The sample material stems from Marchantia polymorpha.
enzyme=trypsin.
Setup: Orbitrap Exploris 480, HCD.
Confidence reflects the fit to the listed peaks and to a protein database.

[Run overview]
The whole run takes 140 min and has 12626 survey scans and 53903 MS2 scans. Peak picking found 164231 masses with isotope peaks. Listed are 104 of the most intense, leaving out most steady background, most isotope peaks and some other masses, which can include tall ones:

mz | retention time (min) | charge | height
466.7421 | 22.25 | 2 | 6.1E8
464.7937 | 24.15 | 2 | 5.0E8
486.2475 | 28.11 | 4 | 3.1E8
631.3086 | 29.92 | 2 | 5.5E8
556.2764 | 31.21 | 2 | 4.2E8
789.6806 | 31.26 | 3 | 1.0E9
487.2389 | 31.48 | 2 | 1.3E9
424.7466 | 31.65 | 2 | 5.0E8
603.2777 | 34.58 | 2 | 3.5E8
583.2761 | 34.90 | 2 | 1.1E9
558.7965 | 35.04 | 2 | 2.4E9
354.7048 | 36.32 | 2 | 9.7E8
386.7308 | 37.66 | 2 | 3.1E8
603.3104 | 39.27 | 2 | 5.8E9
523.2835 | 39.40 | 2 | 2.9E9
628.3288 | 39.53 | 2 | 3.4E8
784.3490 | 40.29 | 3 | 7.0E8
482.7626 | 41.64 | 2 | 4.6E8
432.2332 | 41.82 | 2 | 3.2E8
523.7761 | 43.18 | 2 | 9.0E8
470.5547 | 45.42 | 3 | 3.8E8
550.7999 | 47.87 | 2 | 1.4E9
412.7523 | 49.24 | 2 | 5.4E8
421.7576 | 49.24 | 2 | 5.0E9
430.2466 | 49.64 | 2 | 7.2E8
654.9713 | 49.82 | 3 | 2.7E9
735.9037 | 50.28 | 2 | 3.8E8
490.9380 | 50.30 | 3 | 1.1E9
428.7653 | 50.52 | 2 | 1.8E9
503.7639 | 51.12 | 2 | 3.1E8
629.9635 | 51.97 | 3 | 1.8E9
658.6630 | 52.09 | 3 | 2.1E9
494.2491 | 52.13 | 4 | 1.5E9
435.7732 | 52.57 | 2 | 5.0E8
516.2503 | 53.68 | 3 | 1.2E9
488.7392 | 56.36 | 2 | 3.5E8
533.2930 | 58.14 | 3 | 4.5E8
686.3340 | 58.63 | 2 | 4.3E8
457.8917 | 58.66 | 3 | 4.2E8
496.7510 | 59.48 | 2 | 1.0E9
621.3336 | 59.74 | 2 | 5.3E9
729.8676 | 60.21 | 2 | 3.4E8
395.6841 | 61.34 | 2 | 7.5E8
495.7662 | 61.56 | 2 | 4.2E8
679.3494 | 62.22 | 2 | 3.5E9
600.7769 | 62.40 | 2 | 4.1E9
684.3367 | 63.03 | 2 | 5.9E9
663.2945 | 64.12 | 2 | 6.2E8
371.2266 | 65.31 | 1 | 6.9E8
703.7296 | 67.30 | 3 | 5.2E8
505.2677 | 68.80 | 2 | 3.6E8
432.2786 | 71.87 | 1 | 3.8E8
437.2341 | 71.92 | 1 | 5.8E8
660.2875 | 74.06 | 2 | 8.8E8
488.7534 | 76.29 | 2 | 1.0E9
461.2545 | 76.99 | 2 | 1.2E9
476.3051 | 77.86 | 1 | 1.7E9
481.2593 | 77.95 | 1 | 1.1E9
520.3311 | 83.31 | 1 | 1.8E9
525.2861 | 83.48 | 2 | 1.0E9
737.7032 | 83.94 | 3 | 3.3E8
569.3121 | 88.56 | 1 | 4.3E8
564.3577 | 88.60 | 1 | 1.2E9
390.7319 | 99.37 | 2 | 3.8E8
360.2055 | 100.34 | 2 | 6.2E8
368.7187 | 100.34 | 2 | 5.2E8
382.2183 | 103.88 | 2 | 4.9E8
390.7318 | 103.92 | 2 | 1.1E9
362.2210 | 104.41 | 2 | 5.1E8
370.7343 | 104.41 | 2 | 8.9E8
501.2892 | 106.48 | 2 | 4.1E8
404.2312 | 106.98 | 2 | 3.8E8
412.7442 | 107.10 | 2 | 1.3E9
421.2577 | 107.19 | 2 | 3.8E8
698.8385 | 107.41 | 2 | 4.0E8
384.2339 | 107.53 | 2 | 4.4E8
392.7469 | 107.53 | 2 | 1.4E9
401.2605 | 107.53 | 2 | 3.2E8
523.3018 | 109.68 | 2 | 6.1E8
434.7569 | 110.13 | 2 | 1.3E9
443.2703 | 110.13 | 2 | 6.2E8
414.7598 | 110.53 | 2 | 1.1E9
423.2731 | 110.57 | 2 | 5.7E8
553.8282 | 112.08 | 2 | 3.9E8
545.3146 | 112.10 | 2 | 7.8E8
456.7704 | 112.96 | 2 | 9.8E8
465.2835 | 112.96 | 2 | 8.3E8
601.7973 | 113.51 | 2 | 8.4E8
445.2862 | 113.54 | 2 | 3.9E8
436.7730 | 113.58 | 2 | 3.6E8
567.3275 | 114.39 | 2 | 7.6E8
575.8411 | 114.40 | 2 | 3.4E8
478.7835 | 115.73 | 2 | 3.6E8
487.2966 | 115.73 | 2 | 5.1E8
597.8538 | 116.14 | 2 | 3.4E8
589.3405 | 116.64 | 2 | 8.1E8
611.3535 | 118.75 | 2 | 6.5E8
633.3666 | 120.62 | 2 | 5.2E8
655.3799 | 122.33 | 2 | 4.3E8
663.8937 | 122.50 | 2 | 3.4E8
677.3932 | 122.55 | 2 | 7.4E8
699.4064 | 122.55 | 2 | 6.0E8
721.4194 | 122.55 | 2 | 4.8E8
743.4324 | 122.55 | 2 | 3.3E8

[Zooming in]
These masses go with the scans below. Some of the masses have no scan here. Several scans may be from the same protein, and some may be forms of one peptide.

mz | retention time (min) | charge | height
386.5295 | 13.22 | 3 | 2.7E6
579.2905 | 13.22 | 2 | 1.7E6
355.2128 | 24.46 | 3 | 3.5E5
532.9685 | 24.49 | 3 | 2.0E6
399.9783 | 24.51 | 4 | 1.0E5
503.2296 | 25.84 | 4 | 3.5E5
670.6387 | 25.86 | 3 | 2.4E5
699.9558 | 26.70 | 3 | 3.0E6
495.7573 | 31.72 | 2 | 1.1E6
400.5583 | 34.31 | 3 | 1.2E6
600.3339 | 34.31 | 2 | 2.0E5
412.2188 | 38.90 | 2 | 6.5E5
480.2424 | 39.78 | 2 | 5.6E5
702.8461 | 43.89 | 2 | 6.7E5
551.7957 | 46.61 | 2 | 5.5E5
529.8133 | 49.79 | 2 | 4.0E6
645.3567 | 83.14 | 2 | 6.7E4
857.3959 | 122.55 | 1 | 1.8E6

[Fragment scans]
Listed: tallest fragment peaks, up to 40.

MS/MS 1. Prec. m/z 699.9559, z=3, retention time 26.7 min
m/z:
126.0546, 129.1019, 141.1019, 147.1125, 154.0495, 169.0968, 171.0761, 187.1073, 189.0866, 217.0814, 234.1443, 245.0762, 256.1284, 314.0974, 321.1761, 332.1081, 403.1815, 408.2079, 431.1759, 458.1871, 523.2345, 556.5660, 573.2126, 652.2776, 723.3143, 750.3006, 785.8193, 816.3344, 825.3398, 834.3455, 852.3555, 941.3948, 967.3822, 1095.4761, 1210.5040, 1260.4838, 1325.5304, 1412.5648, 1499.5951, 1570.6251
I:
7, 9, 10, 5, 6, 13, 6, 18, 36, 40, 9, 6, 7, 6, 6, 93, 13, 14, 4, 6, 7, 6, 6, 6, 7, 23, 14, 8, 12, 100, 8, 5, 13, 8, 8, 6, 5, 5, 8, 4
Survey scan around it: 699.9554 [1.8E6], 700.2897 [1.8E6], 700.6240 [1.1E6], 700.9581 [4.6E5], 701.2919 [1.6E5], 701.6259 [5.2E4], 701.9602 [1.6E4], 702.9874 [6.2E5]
Identified fragments:
  147.1125 y1+
  234.1443 y2+
  321.1761 y3+
  408.2079 y4+
  523.2345 y5+
  652.2776 y6+
  723.3143 y7+
  852.3555 y8+
  967.3822 y9+
  1095.4761 y10+
  1210.5040 y11+
  1325.5304 y12+
  1412.5648 y13+
  1499.5951 y14+
  750.3006 y14++
  1570.6251 y15+
  785.8193 y15++
  834.3455 y16++
  941.3948 y18++
  217.0814 b2+
  332.1081 b3+
  431.1759 b4+
  129.1019 y1-H2O+
  825.3398 y16-H2O++
  314.0974 b3-H2O+
  189.0866 a2+
  403.1815 a4+
  141.1019 internal PA-CO
  169.0968 internal PA
  245.0762 internal ED
  256.1284 internal PAS
  458.1871 internal PASSD
  573.2126 internal PASSDD
What it could be:
  SEDVPASSDDKDEAEDSSSK: 0.99

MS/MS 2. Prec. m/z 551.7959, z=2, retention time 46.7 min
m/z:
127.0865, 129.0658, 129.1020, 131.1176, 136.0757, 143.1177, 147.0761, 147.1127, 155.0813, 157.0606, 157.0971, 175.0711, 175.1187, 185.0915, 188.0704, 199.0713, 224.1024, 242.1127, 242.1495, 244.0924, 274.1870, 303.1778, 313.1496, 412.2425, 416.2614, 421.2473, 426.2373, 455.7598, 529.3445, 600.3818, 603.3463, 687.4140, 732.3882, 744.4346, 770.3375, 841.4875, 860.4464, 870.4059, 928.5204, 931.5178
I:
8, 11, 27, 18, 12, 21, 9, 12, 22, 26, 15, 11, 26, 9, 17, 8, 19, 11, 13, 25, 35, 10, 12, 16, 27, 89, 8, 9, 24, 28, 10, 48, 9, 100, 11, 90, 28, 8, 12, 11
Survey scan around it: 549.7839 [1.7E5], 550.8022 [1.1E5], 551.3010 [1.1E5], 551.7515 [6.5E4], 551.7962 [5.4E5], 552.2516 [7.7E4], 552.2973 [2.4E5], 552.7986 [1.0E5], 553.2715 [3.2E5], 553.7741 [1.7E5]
Identified fragments:
  175.1187 y1+
  303.1778 y2+
  416.2614 y3+
  529.3445 y4+
  600.3818 y5+
  687.4140 y6+
  744.4346 y7+
  841.4875 y8+
  421.2473 y8++
  928.5204 y9+
  175.0711 b2+
  412.2425 y8-H2O++
  455.7598 y9-H2O++
  157.0606 b2-H2O+
  244.0924 b3-H2O+
  147.0761 a2+
  127.0865 internal PG-CO
  155.0813 internal PG
  157.0971 internal SP-CO
  185.0915 internal SP
  224.1024 internal SPG-H2O
  242.1127 internal SPG
  242.1495 internal LQ
  313.1496 internal PGSA
  426.2373 internal PGSAI
What it could be:
  SSSPGSAILQR: 0.99

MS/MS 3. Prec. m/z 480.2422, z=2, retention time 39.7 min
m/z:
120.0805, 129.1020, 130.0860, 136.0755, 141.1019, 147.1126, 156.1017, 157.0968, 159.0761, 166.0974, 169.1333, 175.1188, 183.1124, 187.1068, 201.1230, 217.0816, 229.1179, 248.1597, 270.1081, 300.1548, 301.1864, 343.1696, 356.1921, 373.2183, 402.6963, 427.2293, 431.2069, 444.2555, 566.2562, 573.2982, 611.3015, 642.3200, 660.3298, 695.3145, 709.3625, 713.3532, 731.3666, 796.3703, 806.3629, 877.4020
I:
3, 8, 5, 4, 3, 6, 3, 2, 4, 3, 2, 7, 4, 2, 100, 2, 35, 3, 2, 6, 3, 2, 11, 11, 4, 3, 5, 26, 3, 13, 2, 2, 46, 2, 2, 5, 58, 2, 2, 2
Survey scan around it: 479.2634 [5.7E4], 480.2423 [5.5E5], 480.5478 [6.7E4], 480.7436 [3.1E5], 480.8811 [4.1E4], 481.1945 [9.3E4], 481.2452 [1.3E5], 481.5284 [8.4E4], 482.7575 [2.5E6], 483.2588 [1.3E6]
Identified fragments:
  175.1188 y1+
  373.2183 y3+
  444.2555 y4+
  573.2982 y5+
  660.3298 y6+
  731.3666 y7+
  229.1179 b2+
  300.1548 b3+
  356.1921 y3-NH3+
  427.2293 y4-NH3+
  642.3200 y6-H2O+
  713.3532 y7-H2O+
  201.1230 a2+
  159.0761 internal AS
  217.0816 internal SE
What it could be:
  DLASEAPTR: 0.99

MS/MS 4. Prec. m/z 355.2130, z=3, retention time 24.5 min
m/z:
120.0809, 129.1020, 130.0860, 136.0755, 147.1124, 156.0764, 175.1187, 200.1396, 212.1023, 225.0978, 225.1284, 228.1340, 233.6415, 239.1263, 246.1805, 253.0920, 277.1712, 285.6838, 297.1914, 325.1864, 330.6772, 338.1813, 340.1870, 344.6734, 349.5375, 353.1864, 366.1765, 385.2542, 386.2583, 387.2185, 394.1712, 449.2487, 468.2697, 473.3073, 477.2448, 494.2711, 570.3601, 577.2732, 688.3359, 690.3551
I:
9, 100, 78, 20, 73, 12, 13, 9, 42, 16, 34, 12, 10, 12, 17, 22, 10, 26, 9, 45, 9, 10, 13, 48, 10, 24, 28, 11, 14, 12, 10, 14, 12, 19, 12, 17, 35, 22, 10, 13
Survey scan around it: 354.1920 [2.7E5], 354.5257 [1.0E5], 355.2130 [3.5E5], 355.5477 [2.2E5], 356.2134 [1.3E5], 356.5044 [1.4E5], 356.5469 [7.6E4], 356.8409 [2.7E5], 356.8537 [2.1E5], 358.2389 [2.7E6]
Identified fragments:
  147.1124 y1+
  246.1805 y2+
  473.3073 y4+
  570.3601 y5+
  285.6838 y5++
  468.2697 y8++
  494.2711 b4+
  353.1864 b6++
  129.1020 y1-H2O+
  130.0860 y1-NH3+
  277.1712 y5-NH3++
  340.1870 b3-NH3+
  477.2448 b4-NH3+
  239.1263 b4-NH3++
  688.3359 b6-NH3+
  344.6734 b6-NH3++
  349.5375 precursor-NH3+++
  200.1396 internal NI-CO
  212.1023 internal PN
  225.0978 internal DH-CO
  228.1340 internal NI
  253.0920 internal DH
  325.1864 internal PNI
  366.1765 internal LDH
What it could be:
  KLDHPNIVK: 0.99

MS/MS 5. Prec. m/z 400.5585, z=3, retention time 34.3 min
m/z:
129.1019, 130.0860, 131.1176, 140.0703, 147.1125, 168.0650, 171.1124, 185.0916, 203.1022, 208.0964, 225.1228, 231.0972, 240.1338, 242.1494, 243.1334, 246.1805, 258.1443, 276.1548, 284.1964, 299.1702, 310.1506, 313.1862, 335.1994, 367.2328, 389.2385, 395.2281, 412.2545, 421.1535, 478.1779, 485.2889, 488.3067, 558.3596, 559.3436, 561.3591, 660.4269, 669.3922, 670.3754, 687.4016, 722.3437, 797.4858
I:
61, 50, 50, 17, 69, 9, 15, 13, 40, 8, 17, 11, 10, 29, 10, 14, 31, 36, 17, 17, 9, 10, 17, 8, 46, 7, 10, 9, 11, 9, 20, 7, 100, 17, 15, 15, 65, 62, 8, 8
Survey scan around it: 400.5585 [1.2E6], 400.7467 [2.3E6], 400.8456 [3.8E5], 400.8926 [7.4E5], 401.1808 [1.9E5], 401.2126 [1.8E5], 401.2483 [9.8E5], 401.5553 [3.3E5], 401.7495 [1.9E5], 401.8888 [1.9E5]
Identified fragments:
  147.1125 y1+
  246.1805 y2+
  561.3591 y5+
  660.4269 y6+
  797.4858 y7+
  485.2889 y9++
  231.0972 b2+
  129.1019 y1-H2O+
  130.0860 y1-NH3+
  722.3437 b7-H2O+
  203.1022 a2+
  310.1506 internal ATH
What it could be:
  TEATHVTTLVK: 0.99

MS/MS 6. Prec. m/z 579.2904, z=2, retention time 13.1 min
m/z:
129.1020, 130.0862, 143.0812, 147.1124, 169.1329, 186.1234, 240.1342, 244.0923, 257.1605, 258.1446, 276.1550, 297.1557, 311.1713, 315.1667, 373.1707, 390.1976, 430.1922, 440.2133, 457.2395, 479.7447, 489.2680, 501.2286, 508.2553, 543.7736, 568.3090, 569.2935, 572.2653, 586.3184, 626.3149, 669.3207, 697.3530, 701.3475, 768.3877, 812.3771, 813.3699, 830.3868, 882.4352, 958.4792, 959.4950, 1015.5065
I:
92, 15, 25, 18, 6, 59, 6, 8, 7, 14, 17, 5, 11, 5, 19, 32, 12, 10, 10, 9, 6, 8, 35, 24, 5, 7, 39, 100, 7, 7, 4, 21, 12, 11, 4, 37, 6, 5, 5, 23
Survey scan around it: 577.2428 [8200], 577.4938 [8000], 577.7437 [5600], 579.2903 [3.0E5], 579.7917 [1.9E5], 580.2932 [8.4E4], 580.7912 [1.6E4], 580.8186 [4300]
Identified fragments:
  147.1124 y1+
  276.1550 y2+
  390.1976 y3+
  489.2680 y4+
  586.3184 y5+
  701.3475 y6+
  830.3868 y7+
  958.4792 y8+
  479.7447 y8++
  1015.5065 y9+
  508.2553 y9++
  543.7736 y10++
  143.0812 b2+
  457.2395 b5+
  572.2653 b6+
  669.3207 b7+
  768.3877 b8+
  882.4352 b9+
  129.1020 y1-H2O+
  130.0862 y1-NH3+
  258.1446 y2-H2O+
  373.1707 y3-NH3+
  568.3090 y5-H2O+
  569.2935 y5-NH3+
  812.3771 y7-H2O+
  311.1713 b4-NH3+
  440.2133 b5-NH3+
  186.1234 internal GK
  244.0923 internal NE
  257.1605 internal AGK
  297.1557 internal GKE-H2O
  315.1667 internal GKE
  430.1922 internal GKED
What it could be:
  AAGKEDPVNEK: 0.99

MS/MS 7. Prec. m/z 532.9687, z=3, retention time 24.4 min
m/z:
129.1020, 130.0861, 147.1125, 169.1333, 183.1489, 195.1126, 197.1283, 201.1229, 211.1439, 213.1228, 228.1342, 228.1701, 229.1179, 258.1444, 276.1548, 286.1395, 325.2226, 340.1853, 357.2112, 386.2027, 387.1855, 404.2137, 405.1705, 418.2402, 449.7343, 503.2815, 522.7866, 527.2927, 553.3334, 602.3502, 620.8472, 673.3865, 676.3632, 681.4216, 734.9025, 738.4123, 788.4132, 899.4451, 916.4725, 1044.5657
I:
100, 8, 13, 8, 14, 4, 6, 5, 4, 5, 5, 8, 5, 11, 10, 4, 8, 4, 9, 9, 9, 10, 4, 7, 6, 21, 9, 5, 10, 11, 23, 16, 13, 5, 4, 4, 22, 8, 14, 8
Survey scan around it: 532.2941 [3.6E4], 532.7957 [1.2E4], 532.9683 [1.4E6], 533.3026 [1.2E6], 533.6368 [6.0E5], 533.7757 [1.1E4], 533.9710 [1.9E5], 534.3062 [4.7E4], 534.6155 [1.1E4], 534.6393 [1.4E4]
Identified fragments:
  147.1125 y1+
  276.1548 y2+
  404.2137 y3+
  503.2815 y4+
  602.3502 y5+
  673.3865 y6+
  788.4132 y7+
  916.4725 y8+
  1044.5657 y9+
  522.7866 y9++
  620.8472 y11++
  734.9025 y13++
  228.1701 b2+
  357.2112 b3+
  553.3334 b5+
  681.4216 b6+
  129.1020 y1-H2O+
  130.0861 y1-NH3+
  258.1444 y2-H2O+
  386.2027 y3-H2O+
  387.1855 y3-NH3+
  899.4451 y8-NH3+
  449.7343 y8-H2O++
  676.3632 y12-H2O++
  211.1439 b2-NH3+
  340.1853 b3-NH3+
  527.2927 precursor-NH3+++
  169.1333 internal PV-CO
  197.1283 internal PV
  201.1229 internal VE-CO
  228.1342 internal VQ
  229.1179 internal VE
  286.1395 internal DAV
  325.2226 internal PVK
What it could be:
  KVEPVKQDAVVQEK: 0.99

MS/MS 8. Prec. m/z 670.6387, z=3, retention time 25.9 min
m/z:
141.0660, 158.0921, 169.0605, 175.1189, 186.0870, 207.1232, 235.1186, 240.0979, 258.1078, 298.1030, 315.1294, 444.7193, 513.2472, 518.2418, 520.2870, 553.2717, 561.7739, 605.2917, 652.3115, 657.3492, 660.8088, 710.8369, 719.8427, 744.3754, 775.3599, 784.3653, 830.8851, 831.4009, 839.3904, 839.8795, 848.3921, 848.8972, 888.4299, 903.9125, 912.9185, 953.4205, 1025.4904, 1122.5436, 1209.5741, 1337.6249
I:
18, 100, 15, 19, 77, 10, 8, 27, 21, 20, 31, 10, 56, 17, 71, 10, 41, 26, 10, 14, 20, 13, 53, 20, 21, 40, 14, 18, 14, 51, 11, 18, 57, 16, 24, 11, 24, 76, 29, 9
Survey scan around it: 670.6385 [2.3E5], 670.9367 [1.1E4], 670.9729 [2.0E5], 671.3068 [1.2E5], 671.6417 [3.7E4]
Identified fragments:
  175.1189 y1+
  520.2870 y4+
  657.3492 y5+
  744.3754 y6+
  888.4299 y8+
  444.7193 y8++
  1025.4904 y9+
  513.2472 y9++
  1122.5436 y10+
  561.7739 y10++
  1209.5741 y11+
  605.2917 y11++
  1337.6249 y12+
  719.8427 y13++
  784.3653 y14++
  848.3921 y15++
  912.9185 y16++
  186.0870 b2+
  315.1294 b3+
  660.8088 y12-NH3++
  710.8369 y13-H2O++
  775.3599 y14-H2O++
  839.3904 y15-H2O++
  839.8795 y15-NH3++
  903.9125 y16-H2O++
  169.0605 b2-NH3+
  298.1030 b3-NH3+
  158.0921 a2+
  207.1232 internal PH-CO
  235.1186 internal PH
  240.0979 internal EQ-H2O
  258.1078 internal EQ
  848.8972 y15++ isotope
What it could be:
  NAEQETQSPHGSSHPFTR: 0.99

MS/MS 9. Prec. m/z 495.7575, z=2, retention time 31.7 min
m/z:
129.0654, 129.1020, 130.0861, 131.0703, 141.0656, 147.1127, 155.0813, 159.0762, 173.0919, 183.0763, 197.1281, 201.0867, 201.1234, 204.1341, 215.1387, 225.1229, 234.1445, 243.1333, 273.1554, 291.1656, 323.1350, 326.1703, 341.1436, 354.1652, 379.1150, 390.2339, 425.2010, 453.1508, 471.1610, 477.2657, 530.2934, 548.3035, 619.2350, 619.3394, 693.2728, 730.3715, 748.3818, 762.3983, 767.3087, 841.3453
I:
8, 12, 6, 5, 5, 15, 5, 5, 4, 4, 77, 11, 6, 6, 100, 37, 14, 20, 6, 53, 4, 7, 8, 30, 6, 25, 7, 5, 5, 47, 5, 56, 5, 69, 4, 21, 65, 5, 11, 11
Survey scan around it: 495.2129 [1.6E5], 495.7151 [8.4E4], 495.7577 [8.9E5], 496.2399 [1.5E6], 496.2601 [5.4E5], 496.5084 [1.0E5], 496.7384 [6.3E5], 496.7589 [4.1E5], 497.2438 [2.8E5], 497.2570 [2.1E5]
Identified fragments:
  147.1127 y1+
  234.1445 y2+
  291.1656 y3+
  390.2339 y4+
  477.2657 y5+
  548.3035 y6+
  619.3394 y7+
  748.3818 y8+
  243.1333 b2+
  129.1020 y1-H2O+
  130.0861 y1-NH3+
  273.1554 y3-H2O+
  530.2934 y6-H2O+
  730.3715 y8-H2O+
  225.1229 b2-H2O+
  354.1652 b3-H2O+
  425.2010 b4-H2O+
  215.1387 a2+
  141.0656 internal AS-H2O
  159.0762 internal AS
  173.0919 internal EA-CO
  183.0763 internal EA-H2O
  201.0867 internal EA
What it could be:
  ELEAASVGSK: 0.99

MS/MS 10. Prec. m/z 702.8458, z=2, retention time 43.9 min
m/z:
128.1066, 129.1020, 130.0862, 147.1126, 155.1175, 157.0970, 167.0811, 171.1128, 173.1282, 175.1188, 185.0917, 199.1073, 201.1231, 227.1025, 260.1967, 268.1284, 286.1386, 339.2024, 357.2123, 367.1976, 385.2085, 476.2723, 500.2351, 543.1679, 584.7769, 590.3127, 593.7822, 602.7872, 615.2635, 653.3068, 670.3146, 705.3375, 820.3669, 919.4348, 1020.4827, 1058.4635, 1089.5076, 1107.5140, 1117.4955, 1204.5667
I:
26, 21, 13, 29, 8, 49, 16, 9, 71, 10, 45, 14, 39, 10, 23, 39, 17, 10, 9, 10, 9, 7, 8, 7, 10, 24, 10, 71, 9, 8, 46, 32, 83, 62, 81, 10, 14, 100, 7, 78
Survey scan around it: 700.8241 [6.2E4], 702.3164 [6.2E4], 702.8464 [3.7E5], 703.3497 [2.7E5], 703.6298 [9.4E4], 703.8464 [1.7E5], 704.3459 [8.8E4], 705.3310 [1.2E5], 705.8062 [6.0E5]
Identified fragments:
  147.1126 y1+
  260.1967 y2+
  476.2723 y4+
  590.3127 y5+
  705.3375 y6+
  820.3669 y7+
  919.4348 y8+
  1020.4827 y9+
  1107.5140 y10+
  1204.5667 y11+
  602.7872 y11++
  653.3068 y12++
  201.1231 b2+
  385.2085 b4+
  129.1020 y1-H2O+
  130.0862 y1-NH3+
  1089.5076 y10-H2O+
  593.7822 y11-H2O++
  367.1976 b4-H2O+
  173.1282 a2+
  357.2123 a4+
  157.0970 internal PS-CO
  167.0811 internal PS-H2O
  171.1128 internal TP-CO
  185.0917 internal PS
  199.1073 internal TP
  268.1284 internal TPS-H2O
  286.1386 internal TPS
  500.2351 internal PSTVD
  615.2635 internal PSTVDD
What it could be:
  VTPSTVDDNSELK: 0.99

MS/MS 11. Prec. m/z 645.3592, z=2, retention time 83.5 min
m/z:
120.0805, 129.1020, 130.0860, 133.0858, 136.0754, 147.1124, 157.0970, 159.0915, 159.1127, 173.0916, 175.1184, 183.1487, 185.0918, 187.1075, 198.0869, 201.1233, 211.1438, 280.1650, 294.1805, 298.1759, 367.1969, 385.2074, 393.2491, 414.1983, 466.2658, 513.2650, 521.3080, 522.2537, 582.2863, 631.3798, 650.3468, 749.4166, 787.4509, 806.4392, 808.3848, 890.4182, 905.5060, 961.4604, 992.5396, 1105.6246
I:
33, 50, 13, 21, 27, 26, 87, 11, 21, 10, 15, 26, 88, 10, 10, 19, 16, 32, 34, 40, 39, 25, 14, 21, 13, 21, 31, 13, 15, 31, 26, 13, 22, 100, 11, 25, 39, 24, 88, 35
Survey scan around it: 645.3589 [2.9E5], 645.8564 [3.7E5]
Identified fragments:
  147.1124 y1+
  294.1805 y2+
  393.2491 y3+
  521.3080 y5+
  650.3468 y6+
  749.4166 y7+
  806.4392 y8+
  905.5060 y9+
  992.5396 y10+
  1105.6246 y11+
  185.0918 b2+
  298.1759 b3+
  385.2074 b4+
  129.1020 y1-H2O+
  130.0860 y1-NH3+
  280.1650 b3-H2O+
  367.1969 b4-H2O+
  466.2658 b5-H2O+
  157.0970 a2+
  159.1127 internal SV-CO
  183.1487 internal PL-CO
  187.1075 internal SV
  201.1233 internal LS
  211.1438 internal PL
  120.0805 imm(F)
What it could be:
  SPLSVGVEGAVFK: 0.99

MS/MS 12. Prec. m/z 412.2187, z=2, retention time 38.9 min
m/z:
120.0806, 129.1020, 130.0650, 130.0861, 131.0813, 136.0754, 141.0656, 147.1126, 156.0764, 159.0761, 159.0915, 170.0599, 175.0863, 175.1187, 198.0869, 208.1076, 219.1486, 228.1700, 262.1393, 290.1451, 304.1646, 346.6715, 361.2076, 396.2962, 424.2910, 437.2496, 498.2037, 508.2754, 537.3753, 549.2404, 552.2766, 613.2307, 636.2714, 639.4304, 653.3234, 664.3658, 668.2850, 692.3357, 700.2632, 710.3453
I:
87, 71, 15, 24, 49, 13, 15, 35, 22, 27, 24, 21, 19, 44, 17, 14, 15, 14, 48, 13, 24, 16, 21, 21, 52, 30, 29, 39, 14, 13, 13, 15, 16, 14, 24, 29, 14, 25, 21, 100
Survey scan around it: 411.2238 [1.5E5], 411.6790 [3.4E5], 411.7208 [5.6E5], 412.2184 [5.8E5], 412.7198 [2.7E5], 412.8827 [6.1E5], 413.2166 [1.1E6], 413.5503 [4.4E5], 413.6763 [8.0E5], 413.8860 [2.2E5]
Identified fragments:
  175.1187 y1+
  437.2496 y3+
  552.2766 y4+
  653.3234 y5+
  710.3453 y6+
  692.3357 y6-H2O+
  346.6715 y6-H2O++
  136.0754 imm(Y)
What it could be:
  IGTDYVR: 0.95

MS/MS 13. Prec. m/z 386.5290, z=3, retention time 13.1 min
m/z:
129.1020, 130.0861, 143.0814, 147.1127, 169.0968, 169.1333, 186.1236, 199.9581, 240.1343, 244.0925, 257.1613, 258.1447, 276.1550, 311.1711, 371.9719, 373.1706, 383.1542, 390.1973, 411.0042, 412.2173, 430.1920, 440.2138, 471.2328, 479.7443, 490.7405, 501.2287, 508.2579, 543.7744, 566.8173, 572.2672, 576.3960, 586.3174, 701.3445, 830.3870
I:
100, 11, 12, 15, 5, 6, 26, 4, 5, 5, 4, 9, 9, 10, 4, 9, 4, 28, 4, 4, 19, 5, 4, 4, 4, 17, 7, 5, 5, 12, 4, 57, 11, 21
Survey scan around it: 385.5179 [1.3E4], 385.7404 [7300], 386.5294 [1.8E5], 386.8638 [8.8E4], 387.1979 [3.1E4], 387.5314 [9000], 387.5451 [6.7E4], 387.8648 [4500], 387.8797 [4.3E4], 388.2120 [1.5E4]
The same neutral mass as scan 6, at another charge and at about the same time. The peaks in common include scan 6's y2+, y3+, y5+, y6+, y7+, y8++, y9++ and y10++.
Identified fragments:
  147.1127 y1+
  276.1550 y2+
  390.1973 y3+
  586.3174 y5+
  701.3445 y6+
  830.3870 y7+
  479.7443 y8++
  508.2579 y9++
  543.7744 y10++
  143.0814 b2+
  572.2672 b6+
  129.1020 y1-H2O+
  130.0861 y1-NH3+
  258.1447 y2-H2O+
  373.1706 y3-NH3+
  471.2328 y8-NH3++
  311.1711 b4-NH3+
  440.2138 b5-NH3+
  186.1236 internal GK
  244.0925 internal NE
  257.1613 internal AGK
  430.1920 internal GKED
What it could be:
  AAGKEDPVNEK: 0.99

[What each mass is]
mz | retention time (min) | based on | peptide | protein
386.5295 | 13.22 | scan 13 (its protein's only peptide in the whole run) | AAGKEDPVNEK | Sugar phosphate transporter domain-containing protein (A0AAF6B413) (rests on one peptide)
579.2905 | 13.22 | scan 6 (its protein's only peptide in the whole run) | AAGKEDPVNEK | Sugar phosphate transporter domain-containing protein (A0AAF6B413) (rests on one peptide)
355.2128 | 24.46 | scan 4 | KLDHPNIVK | Protein kinase domain-containing protein (A0A176VW18)
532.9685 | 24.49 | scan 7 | KVEPVKQDAVVQEK | CS domain-containing protein (A0A176VQ92)
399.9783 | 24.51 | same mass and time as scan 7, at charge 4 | KVEPVKQDAVVQEK | CS domain-containing protein (A0A176VQ92)
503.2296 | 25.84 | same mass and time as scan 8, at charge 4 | NAEQETQSPHGSSHPFTR | Spirrig (A0A1L7B5G3)
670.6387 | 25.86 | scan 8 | NAEQETQSPHGSSHPFTR | Spirrig (A0A1L7B5G3)
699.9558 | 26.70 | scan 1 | SEDVPASSDDKDEAEDSSSK | CS domain-containing protein (A0A176VQ92)
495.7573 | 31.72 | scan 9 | ELEAASVGSK | CS domain-containing protein (A0A176VQ92)
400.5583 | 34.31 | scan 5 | TEATHVTTLVK | Protein kinase domain-containing protein (A0A176VVC7)
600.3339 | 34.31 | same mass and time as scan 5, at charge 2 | TEATHVTTLVK | Protein kinase domain-containing protein (A0A176VVC7)
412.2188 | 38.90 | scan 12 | IGTDYVR | Protein kinase domain-containing protein (A0A176VVC7)
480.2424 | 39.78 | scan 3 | DLASEAPTR | Protein kinase domain-containing protein (A0A176VW18)
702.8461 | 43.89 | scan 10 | VTPSTVDDNSELK | Spirrig (A0A1L7B5G3)
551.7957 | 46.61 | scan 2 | SSSPGSAILQR | Spirrig (A0A1L7B5G3)
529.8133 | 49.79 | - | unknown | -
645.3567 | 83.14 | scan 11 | SPLSVGVEGAVFK | Spirrig (A0A1L7B5G3)
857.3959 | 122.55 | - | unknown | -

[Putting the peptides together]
- Scans 1, 7 and 9: 3 peptides of CS domain-containing protein (AXG93_4697s1080, A0A176VQ92). These scans cover residues 107-116, 124-137 and 157-176 of its 348 residues.
- Scans 2, 8, 10 and 11: 4 peptides of Spirrig (A0A1L7B5G3). These scans cover residues 196-206, 241-253, 2089-2101 and 3740-3757 of its 3765 residues.
- Scans 3 and 4: 2 peptides of Protein kinase domain-containing protein (AXG93_2415s1410, A0A176VW18). These scans cover residues 4-12 and 168-176 of its 320 residues.
- Scans 5 and 12: 2 peptides of Protein kinase domain-containing protein (AXG93_48s1080, A0A176VVC7). These scans cover residues 72-78 and 746-756 of its 916 residues.